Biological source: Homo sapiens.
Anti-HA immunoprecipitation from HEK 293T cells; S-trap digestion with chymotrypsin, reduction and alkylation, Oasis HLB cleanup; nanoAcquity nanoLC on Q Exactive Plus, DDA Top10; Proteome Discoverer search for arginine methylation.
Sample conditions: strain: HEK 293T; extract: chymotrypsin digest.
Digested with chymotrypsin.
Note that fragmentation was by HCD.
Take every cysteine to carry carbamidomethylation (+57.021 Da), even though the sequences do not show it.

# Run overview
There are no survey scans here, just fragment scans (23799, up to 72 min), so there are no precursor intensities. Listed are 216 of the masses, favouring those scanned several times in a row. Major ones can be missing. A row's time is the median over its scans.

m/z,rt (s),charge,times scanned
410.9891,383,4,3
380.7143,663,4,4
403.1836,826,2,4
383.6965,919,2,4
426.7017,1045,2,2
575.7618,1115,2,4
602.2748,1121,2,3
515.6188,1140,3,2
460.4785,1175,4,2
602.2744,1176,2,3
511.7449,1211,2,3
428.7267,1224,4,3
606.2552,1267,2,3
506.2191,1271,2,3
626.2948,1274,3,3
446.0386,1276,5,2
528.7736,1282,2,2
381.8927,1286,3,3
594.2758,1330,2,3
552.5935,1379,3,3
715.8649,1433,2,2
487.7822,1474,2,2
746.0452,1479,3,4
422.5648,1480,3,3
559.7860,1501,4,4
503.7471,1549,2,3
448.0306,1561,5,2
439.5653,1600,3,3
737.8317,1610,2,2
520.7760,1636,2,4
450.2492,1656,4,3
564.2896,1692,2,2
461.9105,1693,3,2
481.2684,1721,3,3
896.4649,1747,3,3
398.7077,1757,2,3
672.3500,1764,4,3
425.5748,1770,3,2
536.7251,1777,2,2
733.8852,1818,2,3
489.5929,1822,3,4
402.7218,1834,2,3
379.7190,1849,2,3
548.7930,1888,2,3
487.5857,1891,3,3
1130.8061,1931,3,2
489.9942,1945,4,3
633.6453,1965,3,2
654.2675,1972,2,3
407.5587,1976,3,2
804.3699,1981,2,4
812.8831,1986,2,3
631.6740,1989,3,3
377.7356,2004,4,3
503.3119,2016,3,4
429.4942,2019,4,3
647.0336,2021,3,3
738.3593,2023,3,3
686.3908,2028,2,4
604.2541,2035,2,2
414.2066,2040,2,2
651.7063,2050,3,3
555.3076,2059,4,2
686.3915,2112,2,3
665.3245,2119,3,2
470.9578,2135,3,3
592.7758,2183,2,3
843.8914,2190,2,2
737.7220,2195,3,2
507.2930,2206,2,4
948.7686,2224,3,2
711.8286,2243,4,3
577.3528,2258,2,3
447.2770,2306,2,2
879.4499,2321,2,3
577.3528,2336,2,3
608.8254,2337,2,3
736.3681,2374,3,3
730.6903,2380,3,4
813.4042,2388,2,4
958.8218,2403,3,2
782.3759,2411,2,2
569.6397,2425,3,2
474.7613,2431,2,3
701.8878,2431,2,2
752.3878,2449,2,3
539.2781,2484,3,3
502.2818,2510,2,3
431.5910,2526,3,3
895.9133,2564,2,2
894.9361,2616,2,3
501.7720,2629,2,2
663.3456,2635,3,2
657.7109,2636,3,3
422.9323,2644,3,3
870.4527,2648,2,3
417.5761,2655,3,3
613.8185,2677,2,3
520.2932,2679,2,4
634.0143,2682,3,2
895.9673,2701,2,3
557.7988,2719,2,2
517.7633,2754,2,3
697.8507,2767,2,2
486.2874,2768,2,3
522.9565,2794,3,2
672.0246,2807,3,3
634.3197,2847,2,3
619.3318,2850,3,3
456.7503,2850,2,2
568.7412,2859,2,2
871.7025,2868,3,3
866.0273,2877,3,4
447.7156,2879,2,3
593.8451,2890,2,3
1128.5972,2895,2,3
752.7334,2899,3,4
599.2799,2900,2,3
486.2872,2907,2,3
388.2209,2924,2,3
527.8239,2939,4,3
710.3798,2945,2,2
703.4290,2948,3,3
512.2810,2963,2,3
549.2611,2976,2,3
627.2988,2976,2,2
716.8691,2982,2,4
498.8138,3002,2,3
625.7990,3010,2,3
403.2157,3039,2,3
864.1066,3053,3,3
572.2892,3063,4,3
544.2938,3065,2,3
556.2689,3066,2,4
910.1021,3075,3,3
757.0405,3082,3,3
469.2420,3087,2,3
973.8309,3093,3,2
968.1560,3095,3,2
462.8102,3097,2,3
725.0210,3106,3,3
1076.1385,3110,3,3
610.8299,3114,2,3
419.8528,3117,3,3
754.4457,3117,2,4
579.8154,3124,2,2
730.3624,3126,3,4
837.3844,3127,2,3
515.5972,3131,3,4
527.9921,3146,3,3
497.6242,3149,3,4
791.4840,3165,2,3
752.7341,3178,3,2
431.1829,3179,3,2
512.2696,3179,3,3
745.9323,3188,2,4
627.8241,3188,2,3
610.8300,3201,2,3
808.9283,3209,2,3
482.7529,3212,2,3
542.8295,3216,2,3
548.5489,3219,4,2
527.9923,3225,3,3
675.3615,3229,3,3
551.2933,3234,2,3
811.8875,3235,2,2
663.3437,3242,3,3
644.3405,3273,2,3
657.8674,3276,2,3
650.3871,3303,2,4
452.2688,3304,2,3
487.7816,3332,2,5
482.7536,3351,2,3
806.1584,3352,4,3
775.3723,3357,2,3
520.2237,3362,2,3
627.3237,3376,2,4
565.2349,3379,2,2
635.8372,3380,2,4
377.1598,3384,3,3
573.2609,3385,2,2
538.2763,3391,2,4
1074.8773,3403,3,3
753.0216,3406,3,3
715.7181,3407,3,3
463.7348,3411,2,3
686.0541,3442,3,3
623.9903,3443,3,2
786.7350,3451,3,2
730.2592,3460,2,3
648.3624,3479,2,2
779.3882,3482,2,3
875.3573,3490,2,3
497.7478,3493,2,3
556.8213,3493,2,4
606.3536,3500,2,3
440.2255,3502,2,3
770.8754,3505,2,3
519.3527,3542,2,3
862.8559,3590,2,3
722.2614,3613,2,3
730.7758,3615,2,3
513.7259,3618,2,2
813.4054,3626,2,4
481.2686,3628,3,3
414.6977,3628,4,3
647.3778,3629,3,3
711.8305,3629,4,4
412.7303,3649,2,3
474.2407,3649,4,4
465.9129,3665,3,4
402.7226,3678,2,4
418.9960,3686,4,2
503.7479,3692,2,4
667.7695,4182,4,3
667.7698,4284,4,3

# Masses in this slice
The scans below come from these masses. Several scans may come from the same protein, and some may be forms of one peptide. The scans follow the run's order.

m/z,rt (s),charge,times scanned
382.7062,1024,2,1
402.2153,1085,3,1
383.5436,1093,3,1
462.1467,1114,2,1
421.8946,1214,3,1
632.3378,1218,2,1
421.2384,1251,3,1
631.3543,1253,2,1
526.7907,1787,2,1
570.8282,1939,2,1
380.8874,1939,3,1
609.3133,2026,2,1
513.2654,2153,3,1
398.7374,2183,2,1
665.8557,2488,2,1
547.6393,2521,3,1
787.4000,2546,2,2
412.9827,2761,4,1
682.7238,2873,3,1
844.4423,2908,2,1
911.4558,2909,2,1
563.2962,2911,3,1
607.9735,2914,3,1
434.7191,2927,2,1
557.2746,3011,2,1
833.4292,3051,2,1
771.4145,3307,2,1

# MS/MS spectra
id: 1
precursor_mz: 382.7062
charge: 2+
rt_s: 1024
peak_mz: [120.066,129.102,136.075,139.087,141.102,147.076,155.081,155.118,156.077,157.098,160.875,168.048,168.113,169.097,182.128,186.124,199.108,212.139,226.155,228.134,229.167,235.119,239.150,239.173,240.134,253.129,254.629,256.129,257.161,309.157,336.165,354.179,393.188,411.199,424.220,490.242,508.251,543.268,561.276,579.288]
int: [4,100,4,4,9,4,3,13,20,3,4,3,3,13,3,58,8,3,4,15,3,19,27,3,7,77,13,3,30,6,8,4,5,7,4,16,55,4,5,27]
Best match: GKAPGTPH [very high]
Protein: Large ribosomal subunit protein eL18 (RPL18, Q07020)
Fragment matches:
y1+: 156.077
y2+: 253.129
y3+: 354.179
y4+: 411.199
y5+: 508.251
y5++: 254.629
y6+: 579.288
b2+: 186.124
b3+: 257.161
y2-H2O+: 235.119
y3-H2O+: 336.165
y4-H2O+: 393.188
y5-H2O+: 490.242
y6-H2O+: 561.276
b2-H2O+: 168.113
b2-NH3+: 169.097
b3-H2O+: 239.150
b3-NH3+: 240.134
a3+: 229.167
int PG: 155.081
int TP: 199.108
int PGT: 256.129

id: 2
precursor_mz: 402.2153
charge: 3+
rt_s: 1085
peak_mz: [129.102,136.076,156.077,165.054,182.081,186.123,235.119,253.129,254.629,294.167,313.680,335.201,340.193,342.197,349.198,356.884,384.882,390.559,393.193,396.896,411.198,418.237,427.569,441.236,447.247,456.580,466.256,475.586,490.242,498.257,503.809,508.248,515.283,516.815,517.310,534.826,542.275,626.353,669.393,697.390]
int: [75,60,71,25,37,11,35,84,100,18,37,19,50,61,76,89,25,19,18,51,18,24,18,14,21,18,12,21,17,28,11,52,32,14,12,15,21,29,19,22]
Against scan 1, this peptide measures about 440.23 Da heavier. The peaks in common include that scan's y1+, y2+, y4+, y5+ and y5++. Moved by the same mass: scan 1's b2+ to 626.353 (b5+ here), b3+ to 697.390 (b6+ here).
Best match: RHFGKAPGTPH [very high]
Protein: Large ribosomal subunit protein eL18 (RPL18, Q07020)
Fragment matches:
y1+: 156.077
y2+: 253.129
y4+: 411.198
y5+: 508.248
y5++: 254.629
b2+: 294.167
b3+: 441.236
b4+: 498.257
b5+: 626.353
b5++: 313.680
b6+: 697.390
b6++: 349.198
y2-H2O+: 235.119
y5-H2O+: 490.242
b6-H2O++: 340.193
a6+: 669.393
int GK: 186.123

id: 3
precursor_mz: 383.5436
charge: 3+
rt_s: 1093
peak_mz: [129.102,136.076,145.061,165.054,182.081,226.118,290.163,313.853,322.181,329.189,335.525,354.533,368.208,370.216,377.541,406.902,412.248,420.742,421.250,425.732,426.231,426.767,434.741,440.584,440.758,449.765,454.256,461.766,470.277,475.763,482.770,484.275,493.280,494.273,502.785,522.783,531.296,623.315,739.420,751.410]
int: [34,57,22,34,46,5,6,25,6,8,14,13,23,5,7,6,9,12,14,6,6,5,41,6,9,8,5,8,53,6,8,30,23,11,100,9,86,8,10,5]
Best match: SGPRKGREVY [very high]
Protein: Large ribosomal subunit protein eL18 (RPL18, Q07020)
Fragment matches:
y1+: 182.081
y5+: 623.315
y6+: 751.410
y7++: 454.256
y8++: 502.785
y8+++: 335.525
y9++: 531.296
y9+++: 354.533
b2+: 145.061
b7++: 370.216
b8++: 434.741
b9++: 484.275
y8-NH3++: 494.273
y9-NH3++: 522.783
b8-H2O++: 425.732
b8-NH3++: 426.231
b9-NH3++: 475.763
p-H2O+++: 377.541
imm. Y: 136.076

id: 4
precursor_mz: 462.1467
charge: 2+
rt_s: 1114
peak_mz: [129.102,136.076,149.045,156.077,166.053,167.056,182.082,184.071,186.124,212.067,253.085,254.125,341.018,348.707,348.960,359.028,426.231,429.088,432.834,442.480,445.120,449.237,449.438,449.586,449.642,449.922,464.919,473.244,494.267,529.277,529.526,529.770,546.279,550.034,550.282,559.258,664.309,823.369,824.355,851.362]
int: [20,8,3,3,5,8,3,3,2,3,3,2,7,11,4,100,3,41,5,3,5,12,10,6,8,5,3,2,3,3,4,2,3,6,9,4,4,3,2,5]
Best match: no peptide assigned

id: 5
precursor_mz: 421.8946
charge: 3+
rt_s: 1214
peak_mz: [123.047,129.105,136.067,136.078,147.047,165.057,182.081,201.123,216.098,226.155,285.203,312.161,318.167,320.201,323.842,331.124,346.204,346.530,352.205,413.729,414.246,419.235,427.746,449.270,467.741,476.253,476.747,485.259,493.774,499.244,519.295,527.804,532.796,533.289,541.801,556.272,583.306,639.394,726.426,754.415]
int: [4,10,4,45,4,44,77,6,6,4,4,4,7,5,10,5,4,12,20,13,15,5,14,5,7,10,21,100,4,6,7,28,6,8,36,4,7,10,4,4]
Best match: RKEPKSQDIY [very high]
Protein: Large ribosomal subunit protein eL18 (RPL18, Q07020)
Fragment matches:
y1+: 182.081
b2+: 285.203
b3+: 414.246
b5+: 639.394
b5++: 320.201
b6+: 726.426
b7++: 427.746
b8++: 485.259
b9++: 541.801
b7-NH3++: 419.235
b8-H2O++: 476.253
b8-NH3++: 476.747
b9-H2O++: 532.796
b9-NH3++: 533.289
int SQ: 216.098
int PK: 226.155
int SQD: 331.124
int PKSQD: 556.272
imm. Y: 136.078

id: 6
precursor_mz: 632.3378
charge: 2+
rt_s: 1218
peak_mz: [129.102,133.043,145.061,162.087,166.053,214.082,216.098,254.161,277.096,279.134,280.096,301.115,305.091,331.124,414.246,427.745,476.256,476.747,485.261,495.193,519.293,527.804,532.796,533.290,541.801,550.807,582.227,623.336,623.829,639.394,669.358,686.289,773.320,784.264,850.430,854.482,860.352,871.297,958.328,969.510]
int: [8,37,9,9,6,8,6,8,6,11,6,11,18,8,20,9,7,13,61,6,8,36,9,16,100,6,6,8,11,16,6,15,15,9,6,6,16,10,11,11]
The same neutral mass as scan 5, in a different charge state and at about the same time. Shared peaks include that scan's b3+, b5+, b7++, b8++ and b9++.
Best match: RKEPKSQDIY [very high]
Protein: Large ribosomal subunit protein eL18 (RPL18, Q07020)
Fragment matches:
y7+: 850.430
b3+: 414.246
b5+: 639.394
b7+: 854.482
b7++: 427.745
b8+: 969.510
b8++: 485.261
b9++: 541.801
b8-H2O++: 476.256
b8-NH3++: 476.747
b9-H2O++: 532.796
b9-NH3++: 533.290
p-H2O++: 623.336
p-NH3++: 623.829
int SQ: 216.098
int SQD: 331.124
int PKSQDI: 669.358

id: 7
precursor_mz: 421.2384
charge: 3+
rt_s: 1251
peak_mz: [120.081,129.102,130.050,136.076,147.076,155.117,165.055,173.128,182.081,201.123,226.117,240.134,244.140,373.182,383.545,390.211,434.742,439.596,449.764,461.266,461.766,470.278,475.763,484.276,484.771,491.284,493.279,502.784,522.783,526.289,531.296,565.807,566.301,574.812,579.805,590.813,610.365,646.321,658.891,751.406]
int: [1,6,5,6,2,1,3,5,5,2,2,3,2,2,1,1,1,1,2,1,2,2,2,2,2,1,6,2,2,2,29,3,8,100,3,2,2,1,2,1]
Against scan 3, the neutral mass is about 113.08 Da heavier. Recurring here: scan 3's y1+, y6+, y8++ and y9++. Moved by the same mass, divided by the ion's charge: that scan's b8++ to 491.284 (b9++ here).
Best match: LSGPRKGREVY [very high]
Protein: Large ribosomal subunit protein eL18 (RPL18, Q07020)
Fragment matches:
y1+: 182.081
y6+: 751.406
y8++: 502.784
y9++: 531.296
y10++: 574.812
y10+++: 383.545
b2+: 201.123
b9++: 491.284
y9-NH3++: 522.783
y10-H2O++: 565.807
b3-H2O+: 240.134
a2+: 173.128
imm. Y: 136.076

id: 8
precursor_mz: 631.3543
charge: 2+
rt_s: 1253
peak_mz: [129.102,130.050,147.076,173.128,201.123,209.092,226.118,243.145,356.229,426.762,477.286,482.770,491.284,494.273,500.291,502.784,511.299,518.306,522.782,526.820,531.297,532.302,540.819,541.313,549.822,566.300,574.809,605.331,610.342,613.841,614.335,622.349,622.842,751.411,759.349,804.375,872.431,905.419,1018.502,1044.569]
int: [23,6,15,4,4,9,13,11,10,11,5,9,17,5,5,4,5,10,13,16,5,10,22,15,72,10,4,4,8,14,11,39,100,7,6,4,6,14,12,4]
The same neutral mass as scan 7, in a different charge state and at about the same time. The peaks in common include scan 7's b2+, b9++, y6+, y8++, y9++ and y10++.
Best match: LSGPRKGREVY [very high]
Protein: Large ribosomal subunit protein eL18 (RPL18, Q07020)
Fragment matches:
y4+: 566.300
y6+: 751.411
y8++: 502.784
y9++: 531.297
y10++: 574.809
b2+: 201.123
b5+: 511.299
b8++: 426.762
b9++: 491.284
b10++: 540.819
y9-NH3+: 1044.569
y9-NH3++: 522.782
b5-NH3+: 494.273
b9-NH3++: 482.770
b10-NH3++: 532.302
a2+: 173.128
p-H2O++: 622.349
p-NH3++: 622.842

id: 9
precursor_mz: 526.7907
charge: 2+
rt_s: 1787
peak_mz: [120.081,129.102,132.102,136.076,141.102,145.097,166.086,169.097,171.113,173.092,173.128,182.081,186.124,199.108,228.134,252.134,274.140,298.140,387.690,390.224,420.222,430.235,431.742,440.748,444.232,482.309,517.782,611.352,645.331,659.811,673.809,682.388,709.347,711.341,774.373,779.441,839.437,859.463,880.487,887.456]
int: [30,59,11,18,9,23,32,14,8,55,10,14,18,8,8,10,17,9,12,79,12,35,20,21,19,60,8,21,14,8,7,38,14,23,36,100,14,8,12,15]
Best match: TATPAEPRPL [very high]
Protein: Protein PRRC2A (PRRC2A, P48634)
Fragment matches:
y1+: 132.102
y4+: 482.309
y5+: 611.352
y6+: 682.388
y7+: 779.441
y7++: 390.224
y8+: 880.487
y8++: 440.748
b2+: 173.092
b3+: 274.140
y8-H2O++: 431.742
a2+: 145.097
p-H2O++: 517.782
int PA-CO: 141.102
int PA: 169.097
int TP-CO: 171.113
int TP: 199.108
int PAE: 298.140

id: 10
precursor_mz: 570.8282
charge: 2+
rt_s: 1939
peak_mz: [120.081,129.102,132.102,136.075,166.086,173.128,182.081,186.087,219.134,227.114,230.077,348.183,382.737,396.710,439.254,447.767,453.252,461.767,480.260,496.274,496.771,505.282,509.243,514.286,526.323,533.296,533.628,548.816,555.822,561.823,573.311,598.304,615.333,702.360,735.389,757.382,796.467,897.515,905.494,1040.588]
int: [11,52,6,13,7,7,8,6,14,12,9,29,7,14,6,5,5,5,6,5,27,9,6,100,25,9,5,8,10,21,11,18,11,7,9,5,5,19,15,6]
Best match: SRTNRPPLSL [very high]
Protein: Large ribosomal subunit protein eL18 (RPL18, Q07020)
Fragment matches:
y1+: 132.102
y2+: 219.134
y5+: 526.323
y7+: 796.467
y8+: 897.515
b5+: 615.333
b8++: 461.767
b9++: 505.282
b2-NH3+: 227.114
b5-NH3+: 598.304
b6-NH3++: 348.183
b7-NH3++: 396.710
b8-NH3+: 905.494
b8-NH3++: 453.252
b9-H2O++: 496.274
b9-NH3++: 496.771
p-H2O++: 561.823

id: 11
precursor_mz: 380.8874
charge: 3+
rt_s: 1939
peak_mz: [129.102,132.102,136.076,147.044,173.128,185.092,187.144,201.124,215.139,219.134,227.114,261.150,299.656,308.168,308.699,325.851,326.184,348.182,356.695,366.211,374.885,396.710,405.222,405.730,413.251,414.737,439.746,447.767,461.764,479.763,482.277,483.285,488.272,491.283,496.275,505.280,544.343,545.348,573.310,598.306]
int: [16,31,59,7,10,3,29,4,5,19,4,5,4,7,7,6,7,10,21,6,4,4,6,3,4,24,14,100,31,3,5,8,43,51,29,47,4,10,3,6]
The same neutral mass as scan 10, in a different charge state and at about the same time. The peaks in common include scan 10's b8++, b9++, y1+ and y2+.
Best match: SRTNRPPLSL [very high]
Protein: Large ribosomal subunit protein eL18 (RPL18, Q07020)
Fragment matches:
y1+: 132.102
y2+: 219.134
b5++: 308.168
b6++: 356.695
b7++: 405.222
b8++: 461.764
b9++: 505.280
y2-H2O+: 201.124
b2-NH3+: 227.114
b5-NH3+: 598.306
b5-NH3++: 299.656
b6-NH3++: 348.182
b7-NH3++: 396.710
b9-H2O++: 496.275
p-H2O+++: 374.885

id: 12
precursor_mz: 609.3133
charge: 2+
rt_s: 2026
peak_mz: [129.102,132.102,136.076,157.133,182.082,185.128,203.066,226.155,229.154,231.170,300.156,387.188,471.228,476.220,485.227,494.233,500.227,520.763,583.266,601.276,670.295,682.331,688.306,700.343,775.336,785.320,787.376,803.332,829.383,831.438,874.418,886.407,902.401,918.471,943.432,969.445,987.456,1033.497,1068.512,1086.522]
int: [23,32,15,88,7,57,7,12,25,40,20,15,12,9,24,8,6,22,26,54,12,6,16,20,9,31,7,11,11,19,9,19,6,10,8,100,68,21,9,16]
Best match: ALDSPKGCGTVL [very high]
Protein: Large ribosomal subunit protein eL18 (RPL18, Q07020)
Fragment matches:
y1+: 132.102
y2+: 231.170
y8+: 831.438
y9+: 918.471
y10+: 1033.497
b2+: 185.128
b3+: 300.156
b4+: 387.188
b8+: 829.383
b9+: 886.407
b10+: 987.456
b10++: 494.233
b11+: 1086.522
b10-H2O+: 969.445
b10-H2O++: 485.227
b11-H2O+: 1068.512
a2+: 157.133
int DS: 203.066
int PK: 226.155
int PKGCG: 500.227
int PKGCGT: 601.276

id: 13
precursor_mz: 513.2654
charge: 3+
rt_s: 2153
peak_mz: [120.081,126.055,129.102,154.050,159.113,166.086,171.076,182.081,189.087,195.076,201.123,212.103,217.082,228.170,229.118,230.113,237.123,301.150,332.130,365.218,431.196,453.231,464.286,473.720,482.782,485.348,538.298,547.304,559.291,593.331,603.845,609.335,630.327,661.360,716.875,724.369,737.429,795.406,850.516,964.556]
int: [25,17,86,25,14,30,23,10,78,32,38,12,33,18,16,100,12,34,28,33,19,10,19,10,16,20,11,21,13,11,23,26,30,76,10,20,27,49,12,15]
Best match: SEDLENLKTRVAY [very high]
Protein: Transcription termination factor 3, mitochondrial (MTERF3, Q96E29)
Fragment matches:
y1+: 182.081
y5+: 609.335
y6+: 737.429
y7+: 850.516
y8+: 964.556
y8++: 482.782
y9++: 547.304
y10++: 603.845
y11++: 661.360
b2+: 217.082
y9-H2O++: 538.298
y12-H2O++: 716.875
a2+: 189.087

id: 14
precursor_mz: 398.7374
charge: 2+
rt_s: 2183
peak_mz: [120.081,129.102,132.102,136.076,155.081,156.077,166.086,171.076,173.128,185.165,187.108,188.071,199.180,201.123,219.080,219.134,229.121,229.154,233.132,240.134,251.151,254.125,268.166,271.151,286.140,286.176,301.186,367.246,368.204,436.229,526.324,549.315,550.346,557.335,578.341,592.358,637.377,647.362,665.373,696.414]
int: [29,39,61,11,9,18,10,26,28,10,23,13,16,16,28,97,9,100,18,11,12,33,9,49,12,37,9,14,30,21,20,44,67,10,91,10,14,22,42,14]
Compared with scan 11, the neutral mass is about 344.18 Da lighter. The peaks in common include scan 11's y1+ and y2+. Shifted by that mass, divided by the ion's charge: that scan's b7++ to 233.132 (b4++ here).
Best match: NRPPLSL [very high]
Protein: Large ribosomal subunit protein eL18 (RPL18, Q07020)
Fragment matches:
y1+: 132.102
y2+: 219.134
y5+: 526.324
b2+: 271.151
b3+: 368.204
b4++: 233.132
b5+: 578.341
b6+: 665.373
y2-H2O+: 201.123
b2-NH3+: 254.125
b6-H2O+: 647.362
a5+: 550.346
a6+: 637.377

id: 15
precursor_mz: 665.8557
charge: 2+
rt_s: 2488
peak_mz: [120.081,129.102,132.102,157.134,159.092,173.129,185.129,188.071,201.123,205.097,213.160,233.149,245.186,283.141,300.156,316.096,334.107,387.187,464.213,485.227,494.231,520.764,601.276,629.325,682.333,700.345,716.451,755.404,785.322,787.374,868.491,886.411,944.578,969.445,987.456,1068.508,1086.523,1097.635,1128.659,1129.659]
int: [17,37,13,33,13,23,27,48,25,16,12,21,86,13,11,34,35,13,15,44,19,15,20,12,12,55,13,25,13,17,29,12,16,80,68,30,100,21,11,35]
Against scan 12, this peptide measures about 113.08 Da heavier. The peaks in common include that scan's b2+, b3+, b4+, b9+, b10+, b10++, b11+ and y1+.
Best match: ALDSPKGCGTVLL [very high]
Protein: Large ribosomal subunit protein eL18 (RPL18, Q07020)
Fragment matches:
y1+: 132.102
y2+: 245.186
b2+: 185.129
b3+: 300.156
b4+: 387.187
b9+: 886.411
b10+: 987.456
b10++: 494.231
b11+: 1086.523
b10-H2O+: 969.445
b10-H2O++: 485.227
b11-H2O+: 1068.508
a2+: 157.134
int TV-CO: 173.129
int TV: 201.123
int VL: 213.160
int PKGCGT: 601.276

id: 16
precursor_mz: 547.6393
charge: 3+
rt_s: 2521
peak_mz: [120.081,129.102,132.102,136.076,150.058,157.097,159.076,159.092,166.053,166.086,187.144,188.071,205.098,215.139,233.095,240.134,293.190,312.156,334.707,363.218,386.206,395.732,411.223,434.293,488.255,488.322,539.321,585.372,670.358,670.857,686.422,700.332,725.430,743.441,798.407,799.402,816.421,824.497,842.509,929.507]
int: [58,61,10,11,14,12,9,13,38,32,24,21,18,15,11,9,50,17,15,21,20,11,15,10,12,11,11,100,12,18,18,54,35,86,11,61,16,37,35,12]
Best match: MEKPDVVVGTPSRIL [very high]
Protein: Probable ATP-dependent RNA helicase DDX56 (DDX56, Q9NY93)
Fragment matches:
y1+: 132.102
y4+: 488.322
y5+: 585.372
y5++: 293.190
y6+: 686.422
y7+: 743.441
y8+: 842.509
b6+: 700.332
b7+: 799.402
y6-H2O++: 334.707
y7-H2O+: 725.430
y7-H2O++: 363.218
y8-H2O+: 824.497
a2+: 233.095
int VG-CO: 129.102
int VG: 157.097
int GT: 159.076
int PDV: 312.156
int PDVV: 411.223

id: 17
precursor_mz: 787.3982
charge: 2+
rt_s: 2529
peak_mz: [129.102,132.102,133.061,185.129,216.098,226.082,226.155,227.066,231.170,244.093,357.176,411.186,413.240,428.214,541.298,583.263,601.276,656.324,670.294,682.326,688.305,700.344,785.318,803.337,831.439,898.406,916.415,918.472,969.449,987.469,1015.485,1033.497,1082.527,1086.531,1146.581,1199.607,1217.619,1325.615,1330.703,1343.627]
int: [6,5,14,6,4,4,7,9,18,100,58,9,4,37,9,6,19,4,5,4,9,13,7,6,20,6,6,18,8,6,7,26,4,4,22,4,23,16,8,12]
Against scan 12, this peptide measures about 356.17 Da heavier. Shared peaks include scan 12's y1+, y2+, y8+, y9+ and y10+. Moved by the same mass: that scan's b2+ to 541.298 (b5+ here), b3+ to 656.324 (b6+ here), b10+ to 1343.627 (b13+ here).
Best match: DQLALDSPKGCGTVL [very high]
Protein: Large ribosomal subunit protein eL18 (RPL18, Q07020)
Fragment matches:
y1+: 132.102
y2+: 231.170
y8+: 831.439
y9+: 918.472
y10+: 1033.497
y11+: 1146.581
y12+: 1217.619
y13+: 1330.703
b2+: 244.093
b3+: 357.176
b4+: 428.214
b5+: 541.298
b6+: 656.324
b13+: 1343.627
y10-H2O+: 1015.485
y12-H2O+: 1199.607
b2-H2O+: 226.082
b2-NH3+: 227.066
b4-NH3+: 411.186
b13-H2O+: 1325.615
a2+: 216.098
int LA: 185.129
int PK: 226.155
int LALD: 413.240
int PKGCGT: 601.276

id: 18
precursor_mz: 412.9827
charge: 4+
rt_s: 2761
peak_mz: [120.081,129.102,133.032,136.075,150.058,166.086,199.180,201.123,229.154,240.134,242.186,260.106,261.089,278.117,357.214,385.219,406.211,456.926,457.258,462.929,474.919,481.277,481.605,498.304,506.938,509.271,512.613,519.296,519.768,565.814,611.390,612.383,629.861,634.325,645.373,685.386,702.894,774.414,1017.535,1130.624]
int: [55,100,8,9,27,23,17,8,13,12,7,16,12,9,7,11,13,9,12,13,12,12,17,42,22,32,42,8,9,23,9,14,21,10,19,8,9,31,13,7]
Best match: LLRLDFEKDIKQM [high]; else LRLDFEKDIKQML [very low]
Fragment matches for the first candidate:
y1+: 150.058
y2+: 278.117
y3+: 406.211
y4+: 519.296
y5+: 634.325
y8++: 519.768
y11+++: 474.919
y12+++: 512.613
b5+: 611.390
b9+: 1130.624
b9++: 565.814
y2-H2O+: 260.106
y2-NH3+: 261.089
a2+: 199.180
int KDI: 357.214
int RLD: 385.219
int LRLD: 498.304
imm. F: 120.081

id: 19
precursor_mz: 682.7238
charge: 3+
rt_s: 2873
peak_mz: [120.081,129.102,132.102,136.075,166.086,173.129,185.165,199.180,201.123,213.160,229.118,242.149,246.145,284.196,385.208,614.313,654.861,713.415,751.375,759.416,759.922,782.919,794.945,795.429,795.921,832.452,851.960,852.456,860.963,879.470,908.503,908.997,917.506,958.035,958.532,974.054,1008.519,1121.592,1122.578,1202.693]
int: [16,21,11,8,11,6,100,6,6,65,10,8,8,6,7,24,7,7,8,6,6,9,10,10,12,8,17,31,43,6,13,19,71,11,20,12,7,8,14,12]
Best match: VLLGVDLSKIEKHPEAANL [very high]
Protein: Transcription termination factor 3, mitochondrial (MTERF3, Q96E29)
Fragment matches:
y1+: 132.102
y2+: 246.145
y6+: 614.313
y7+: 751.375
y8+: 879.470
y9+: 1008.519
y10+: 1121.592
y14++: 782.919
y15++: 832.452
y16++: 860.963
y17++: 917.506
y18++: 974.054
b2+: 213.160
b18++: 958.035
y2-NH3+: 229.118
y16-H2O++: 851.960
y16-NH3++: 852.456
y17-H2O++: 908.503
y17-NH3++: 908.997
a2+: 185.165
int LS-CO: 173.129
int LS: 201.123
int LLG: 284.196
int LGVD: 385.208
b18++ isotope: 958.532

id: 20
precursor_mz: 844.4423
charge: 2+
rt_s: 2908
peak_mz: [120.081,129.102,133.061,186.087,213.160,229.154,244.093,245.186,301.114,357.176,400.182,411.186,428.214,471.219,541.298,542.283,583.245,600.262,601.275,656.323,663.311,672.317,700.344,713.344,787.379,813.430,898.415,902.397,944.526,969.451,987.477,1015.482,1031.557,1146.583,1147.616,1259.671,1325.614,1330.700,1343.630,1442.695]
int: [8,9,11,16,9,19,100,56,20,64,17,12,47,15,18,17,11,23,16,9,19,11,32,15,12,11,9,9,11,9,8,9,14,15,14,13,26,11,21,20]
Best match: DQLALDSPKGCGTVLL via the M+1 peak [very high]
Protein: Large ribosomal subunit protein eL18 (RPL18, Q07020)
Fragment matches:
y2+: 245.186
y9+: 944.526
y10+: 1031.557
y11+: 1146.583
y12+: 1259.671
y13+: 1330.700
b2+: 244.093
b3+: 357.176
b4+: 428.214
b5+: 541.298
b6+: 656.323
b13+: 1343.630
b13++: 672.317
b14+: 1442.695
b4-NH3+: 411.186
b13-H2O+: 1325.614
b13-H2O++: 663.311
b14-NH3++: 713.344
int VL: 213.160
int PKGCGT: 601.275

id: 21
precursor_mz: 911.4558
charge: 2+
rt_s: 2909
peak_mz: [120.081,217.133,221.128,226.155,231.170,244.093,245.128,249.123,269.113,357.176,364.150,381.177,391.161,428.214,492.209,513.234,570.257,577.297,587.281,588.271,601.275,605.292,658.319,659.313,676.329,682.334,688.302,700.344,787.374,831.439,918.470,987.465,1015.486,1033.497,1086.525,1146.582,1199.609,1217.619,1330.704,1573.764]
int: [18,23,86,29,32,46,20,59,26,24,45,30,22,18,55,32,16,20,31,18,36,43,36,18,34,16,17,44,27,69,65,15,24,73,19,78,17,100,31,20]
Relative to scan 17, this peptide measures about 248.12 Da heavier. Shared peaks include scan 17's y2+, y8+, y9+, y10+, y11+, y12+ and y13+. Shifted by that mass: scan 17's b2+ to 492.209 (b4+ here), b3+ to 605.292 (b5+ here), b4+ to 676.329 (b6+ here).
Best match: TFDQLALDSPKGCGTVL [very high]
Protein: Large ribosomal subunit protein eL18 (RPL18, Q07020)
Fragment matches:
y2+: 231.170
y8+: 831.439
y9+: 918.470
y10+: 1033.497
y11+: 1146.582
y12+: 1217.619
y13+: 1330.704
b2+: 249.123
b3+: 364.150
b4+: 492.209
b5+: 605.292
b6+: 676.329
y10-H2O+: 1015.486
b5-H2O+: 587.281
b5-NH3+: 588.271
b6-H2O+: 658.319
b15-H2O++: 787.374
a2+: 221.128
a5+: 577.297
int PK: 226.155
int DQ: 244.093
int DQL: 357.176
int FDQ: 391.161
int DQLA: 428.214
int PKGCGT: 601.275
imm. F: 120.081

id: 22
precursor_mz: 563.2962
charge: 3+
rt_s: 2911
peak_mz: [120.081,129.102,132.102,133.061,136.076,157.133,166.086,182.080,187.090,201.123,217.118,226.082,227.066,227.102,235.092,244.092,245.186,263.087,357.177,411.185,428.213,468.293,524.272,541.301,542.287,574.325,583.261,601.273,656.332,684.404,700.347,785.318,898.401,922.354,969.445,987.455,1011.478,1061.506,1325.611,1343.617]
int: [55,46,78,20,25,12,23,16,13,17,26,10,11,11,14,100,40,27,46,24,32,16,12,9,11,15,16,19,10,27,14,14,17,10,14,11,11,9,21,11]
Best match: DQLALDSPKGCGTVLL via the M+1 peak [very high]
Protein: Large ribosomal subunit protein eL18 (RPL18, Q07020)
Fragment matches:
y1+: 132.102
y2+: 245.186
b2+: 244.092
b3+: 357.177
b4+: 428.213
b5+: 541.301
b13+: 1343.617
b2-H2O+: 226.082
b2-NH3+: 227.066
b4-NH3+: 411.185
b5-NH3+: 524.272
b13-H2O+: 1325.611
int TV: 201.123
int PKGCGT: 601.273

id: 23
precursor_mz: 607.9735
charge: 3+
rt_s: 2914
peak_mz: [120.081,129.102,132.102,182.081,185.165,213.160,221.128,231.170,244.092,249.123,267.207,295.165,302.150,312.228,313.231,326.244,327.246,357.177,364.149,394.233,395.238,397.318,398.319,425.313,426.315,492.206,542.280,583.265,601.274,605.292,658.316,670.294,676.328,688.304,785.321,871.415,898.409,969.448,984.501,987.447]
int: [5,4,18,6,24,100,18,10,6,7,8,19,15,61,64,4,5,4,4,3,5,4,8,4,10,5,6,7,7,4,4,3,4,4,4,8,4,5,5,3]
The same neutral mass as scan 21, in a different charge state and at about the same time. Shared peaks include scan 21's b2+, b3+, b4+, b5+, b6+ and y2+.
Best match: TFDQLALDSPKGCGTVL [high]
Protein: Large ribosomal subunit protein eL18 (RPL18, Q07020)
Fragment matches:
y1+: 132.102
y2+: 231.170
b2+: 249.123
b3+: 364.149
b4+: 492.206
b5+: 605.292
b6+: 676.328
y2-H2O+: 213.160
b6-H2O+: 658.316
a2+: 221.128
imm. F: 120.081

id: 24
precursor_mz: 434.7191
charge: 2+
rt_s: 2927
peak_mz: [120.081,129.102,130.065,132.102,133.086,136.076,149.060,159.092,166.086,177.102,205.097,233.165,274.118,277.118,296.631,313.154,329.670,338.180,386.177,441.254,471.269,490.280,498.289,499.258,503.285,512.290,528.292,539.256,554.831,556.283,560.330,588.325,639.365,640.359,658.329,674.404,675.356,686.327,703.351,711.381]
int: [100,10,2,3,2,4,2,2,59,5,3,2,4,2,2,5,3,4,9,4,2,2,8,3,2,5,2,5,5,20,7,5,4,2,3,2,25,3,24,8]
Best match: DNRLGFF [very high]
Protein: Transcription termination factor 3, mitochondrial (MTERF3, Q96E29)
Fragment matches:
y1+: 166.086
y2+: 313.154
y5+: 639.365
b3+: 386.177
b4+: 499.258
b5+: 556.283
b6+: 703.351
b5-NH3+: 539.256
b6-NH3+: 686.327
a4+: 471.269
a5+: 528.292
a6+: 675.356
int GF-CO: 177.102
int GF: 205.097
int NRLG: 441.254
imm. F: 120.081

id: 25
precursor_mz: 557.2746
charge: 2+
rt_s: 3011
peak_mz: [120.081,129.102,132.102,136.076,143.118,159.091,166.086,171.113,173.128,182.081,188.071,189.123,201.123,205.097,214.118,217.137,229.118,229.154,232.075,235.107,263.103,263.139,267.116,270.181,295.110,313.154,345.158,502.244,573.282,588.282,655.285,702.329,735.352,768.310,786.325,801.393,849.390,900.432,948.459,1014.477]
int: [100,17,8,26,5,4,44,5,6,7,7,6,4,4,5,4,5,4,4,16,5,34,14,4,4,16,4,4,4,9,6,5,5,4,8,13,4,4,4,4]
Best match: VNKCALDFF [very high]
Protein: NADH dehydrogenase [ubiquinone] 1 alpha subcomplex subunit 8 (NDUFA8, P51970)
Fragment matches:
y1+: 166.086
y2+: 313.154
y7+: 900.432
y8+: 1014.477
b2+: 214.118
b4+: 502.244
b5+: 573.282
b7+: 801.393
b8+: 948.459
int LD-CO: 201.123
int LD: 229.118
int CA: 232.075
int DF-CO: 235.107
int DF: 263.103
int CAL: 345.158
imm. F: 120.081

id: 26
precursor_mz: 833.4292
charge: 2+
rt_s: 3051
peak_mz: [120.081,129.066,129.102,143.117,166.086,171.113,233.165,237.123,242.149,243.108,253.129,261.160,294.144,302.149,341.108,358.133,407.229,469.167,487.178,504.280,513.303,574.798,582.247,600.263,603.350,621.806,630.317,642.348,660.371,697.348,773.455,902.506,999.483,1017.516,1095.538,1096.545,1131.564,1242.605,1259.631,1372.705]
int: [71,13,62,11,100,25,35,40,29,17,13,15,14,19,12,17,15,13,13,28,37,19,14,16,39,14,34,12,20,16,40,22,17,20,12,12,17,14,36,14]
Best match: FLKDVGIEDNQLGAF [very high]
Protein: Transcription termination factor 3, mitochondrial (MTERF3, Q96E29)
Fragment matches:
y1+: 166.086
y2+: 237.123
y3+: 294.144
y4+: 407.229
b2+: 261.160
b4+: 504.280
b5+: 603.350
b6+: 660.371
b7+: 773.455
b8+: 902.506
b9+: 1017.516
b10+: 1131.564
b11+: 1259.631
b11++: 630.317
b12+: 1372.705
b11-NH3+: 1242.605
b11-NH3++: 621.806
a2+: 233.165
int GA: 129.066
int GI-CO: 143.117
int GI: 171.113
int QL: 242.149
int NQ: 243.108
int DNQ: 358.133
int EDNQ: 487.178
imm. F: 120.081

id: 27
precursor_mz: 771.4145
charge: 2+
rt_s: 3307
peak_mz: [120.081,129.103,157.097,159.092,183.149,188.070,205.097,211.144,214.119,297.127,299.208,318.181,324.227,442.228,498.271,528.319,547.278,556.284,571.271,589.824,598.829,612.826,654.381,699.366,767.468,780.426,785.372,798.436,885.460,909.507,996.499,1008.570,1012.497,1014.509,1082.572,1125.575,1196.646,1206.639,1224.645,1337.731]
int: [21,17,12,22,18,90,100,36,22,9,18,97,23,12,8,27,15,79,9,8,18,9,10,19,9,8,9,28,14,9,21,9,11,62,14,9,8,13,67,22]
Best match: VGGLDEKVSEPLLW [very high]
Protein: Splicing factor 3B subunit 4 (SF3B4, Q15427)
Fragment matches:
y1+: 205.097
y2+: 318.181
y4+: 528.319
b2+: 157.097
b3+: 214.119
b5+: 442.228
b6+: 571.271
b7+: 699.366
b8+: 798.436
b9+: 885.460
b10+: 1014.509
b11++: 556.284
b12+: 1224.645
b12++: 612.826
b13+: 1337.731
b8-H2O+: 780.426
b10-H2O+: 996.499
b11-H2O++: 547.278
b12-H2O+: 1206.639
a2+: 129.103
a12+: 1196.646
int PL-CO: 183.149
int PL: 211.144
int PLL: 324.227
imm. W: 159.092

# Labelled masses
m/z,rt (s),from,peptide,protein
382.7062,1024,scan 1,GKAPGTPH,RPL18
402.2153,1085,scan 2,RHFGKAPGTPH,RPL18
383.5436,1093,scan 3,SGPRKGREVY,RPL18
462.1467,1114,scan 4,unlabelled,-
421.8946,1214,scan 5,RKEPKSQDIY,RPL18
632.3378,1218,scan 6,RKEPKSQDIY,RPL18
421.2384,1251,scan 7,LSGPRKGREVY,RPL18
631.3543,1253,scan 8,LSGPRKGREVY,RPL18
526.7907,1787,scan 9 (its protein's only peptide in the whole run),TATPAEPRPL,PRRC2A (rests on one peptide)
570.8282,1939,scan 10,SRTNRPPLSL,RPL18
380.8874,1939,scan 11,SRTNRPPLSL,RPL18
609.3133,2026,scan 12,ALDSPKGCGTVL,RPL18
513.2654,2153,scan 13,SEDLENLKTRVAY,MTERF3
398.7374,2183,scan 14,NRPPLSL,RPL18
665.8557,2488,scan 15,ALDSPKGCGTVLL,RPL18
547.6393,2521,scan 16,MEKPDVVVGTPSRIL,DDX56
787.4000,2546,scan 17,DQLALDSPKGCGTVL,RPL18
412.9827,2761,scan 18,LLRLDFEKDIKQM,-
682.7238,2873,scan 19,VLLGVDLSKIEKHPEAANL,MTERF3
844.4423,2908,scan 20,DQLALDSPKGCGTVLL via the M+1 peak,RPL18
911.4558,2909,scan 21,TFDQLALDSPKGCGTVL,RPL18
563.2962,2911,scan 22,DQLALDSPKGCGTVLL via the M+1 peak,RPL18
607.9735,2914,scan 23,TFDQLALDSPKGCGTVL,RPL18
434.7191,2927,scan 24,DNRLGFF,MTERF3
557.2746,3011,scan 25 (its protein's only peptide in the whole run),VNKCALDFF,NDUFA8 (rests on one peptide)
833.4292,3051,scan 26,FLKDVGIEDNQLGAF,MTERF3
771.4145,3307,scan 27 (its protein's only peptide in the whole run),VGGLDEKVSEPLLW,SF3B4 (rests on one peptide)

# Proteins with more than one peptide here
- Scans 1, 2, 3, 5, 6, 7, 8, 10, 11, 12, 14, 15, 17, 20, 21, 22 and 23: 12 peptides of Large ribosomal subunit protein eL18 (RPL18, Q07020). These scans cover residues 15-24, 54-63 and 122-160 of its 188 residues.
- Scans 13, 19, 24 and 26: 4 peptides of Transcription termination factor 3, mitochondrial (MTERF3, Q96E29). These scans cover residues 160-178, 194-208, 217-229 and 259-265 of its 417 residues.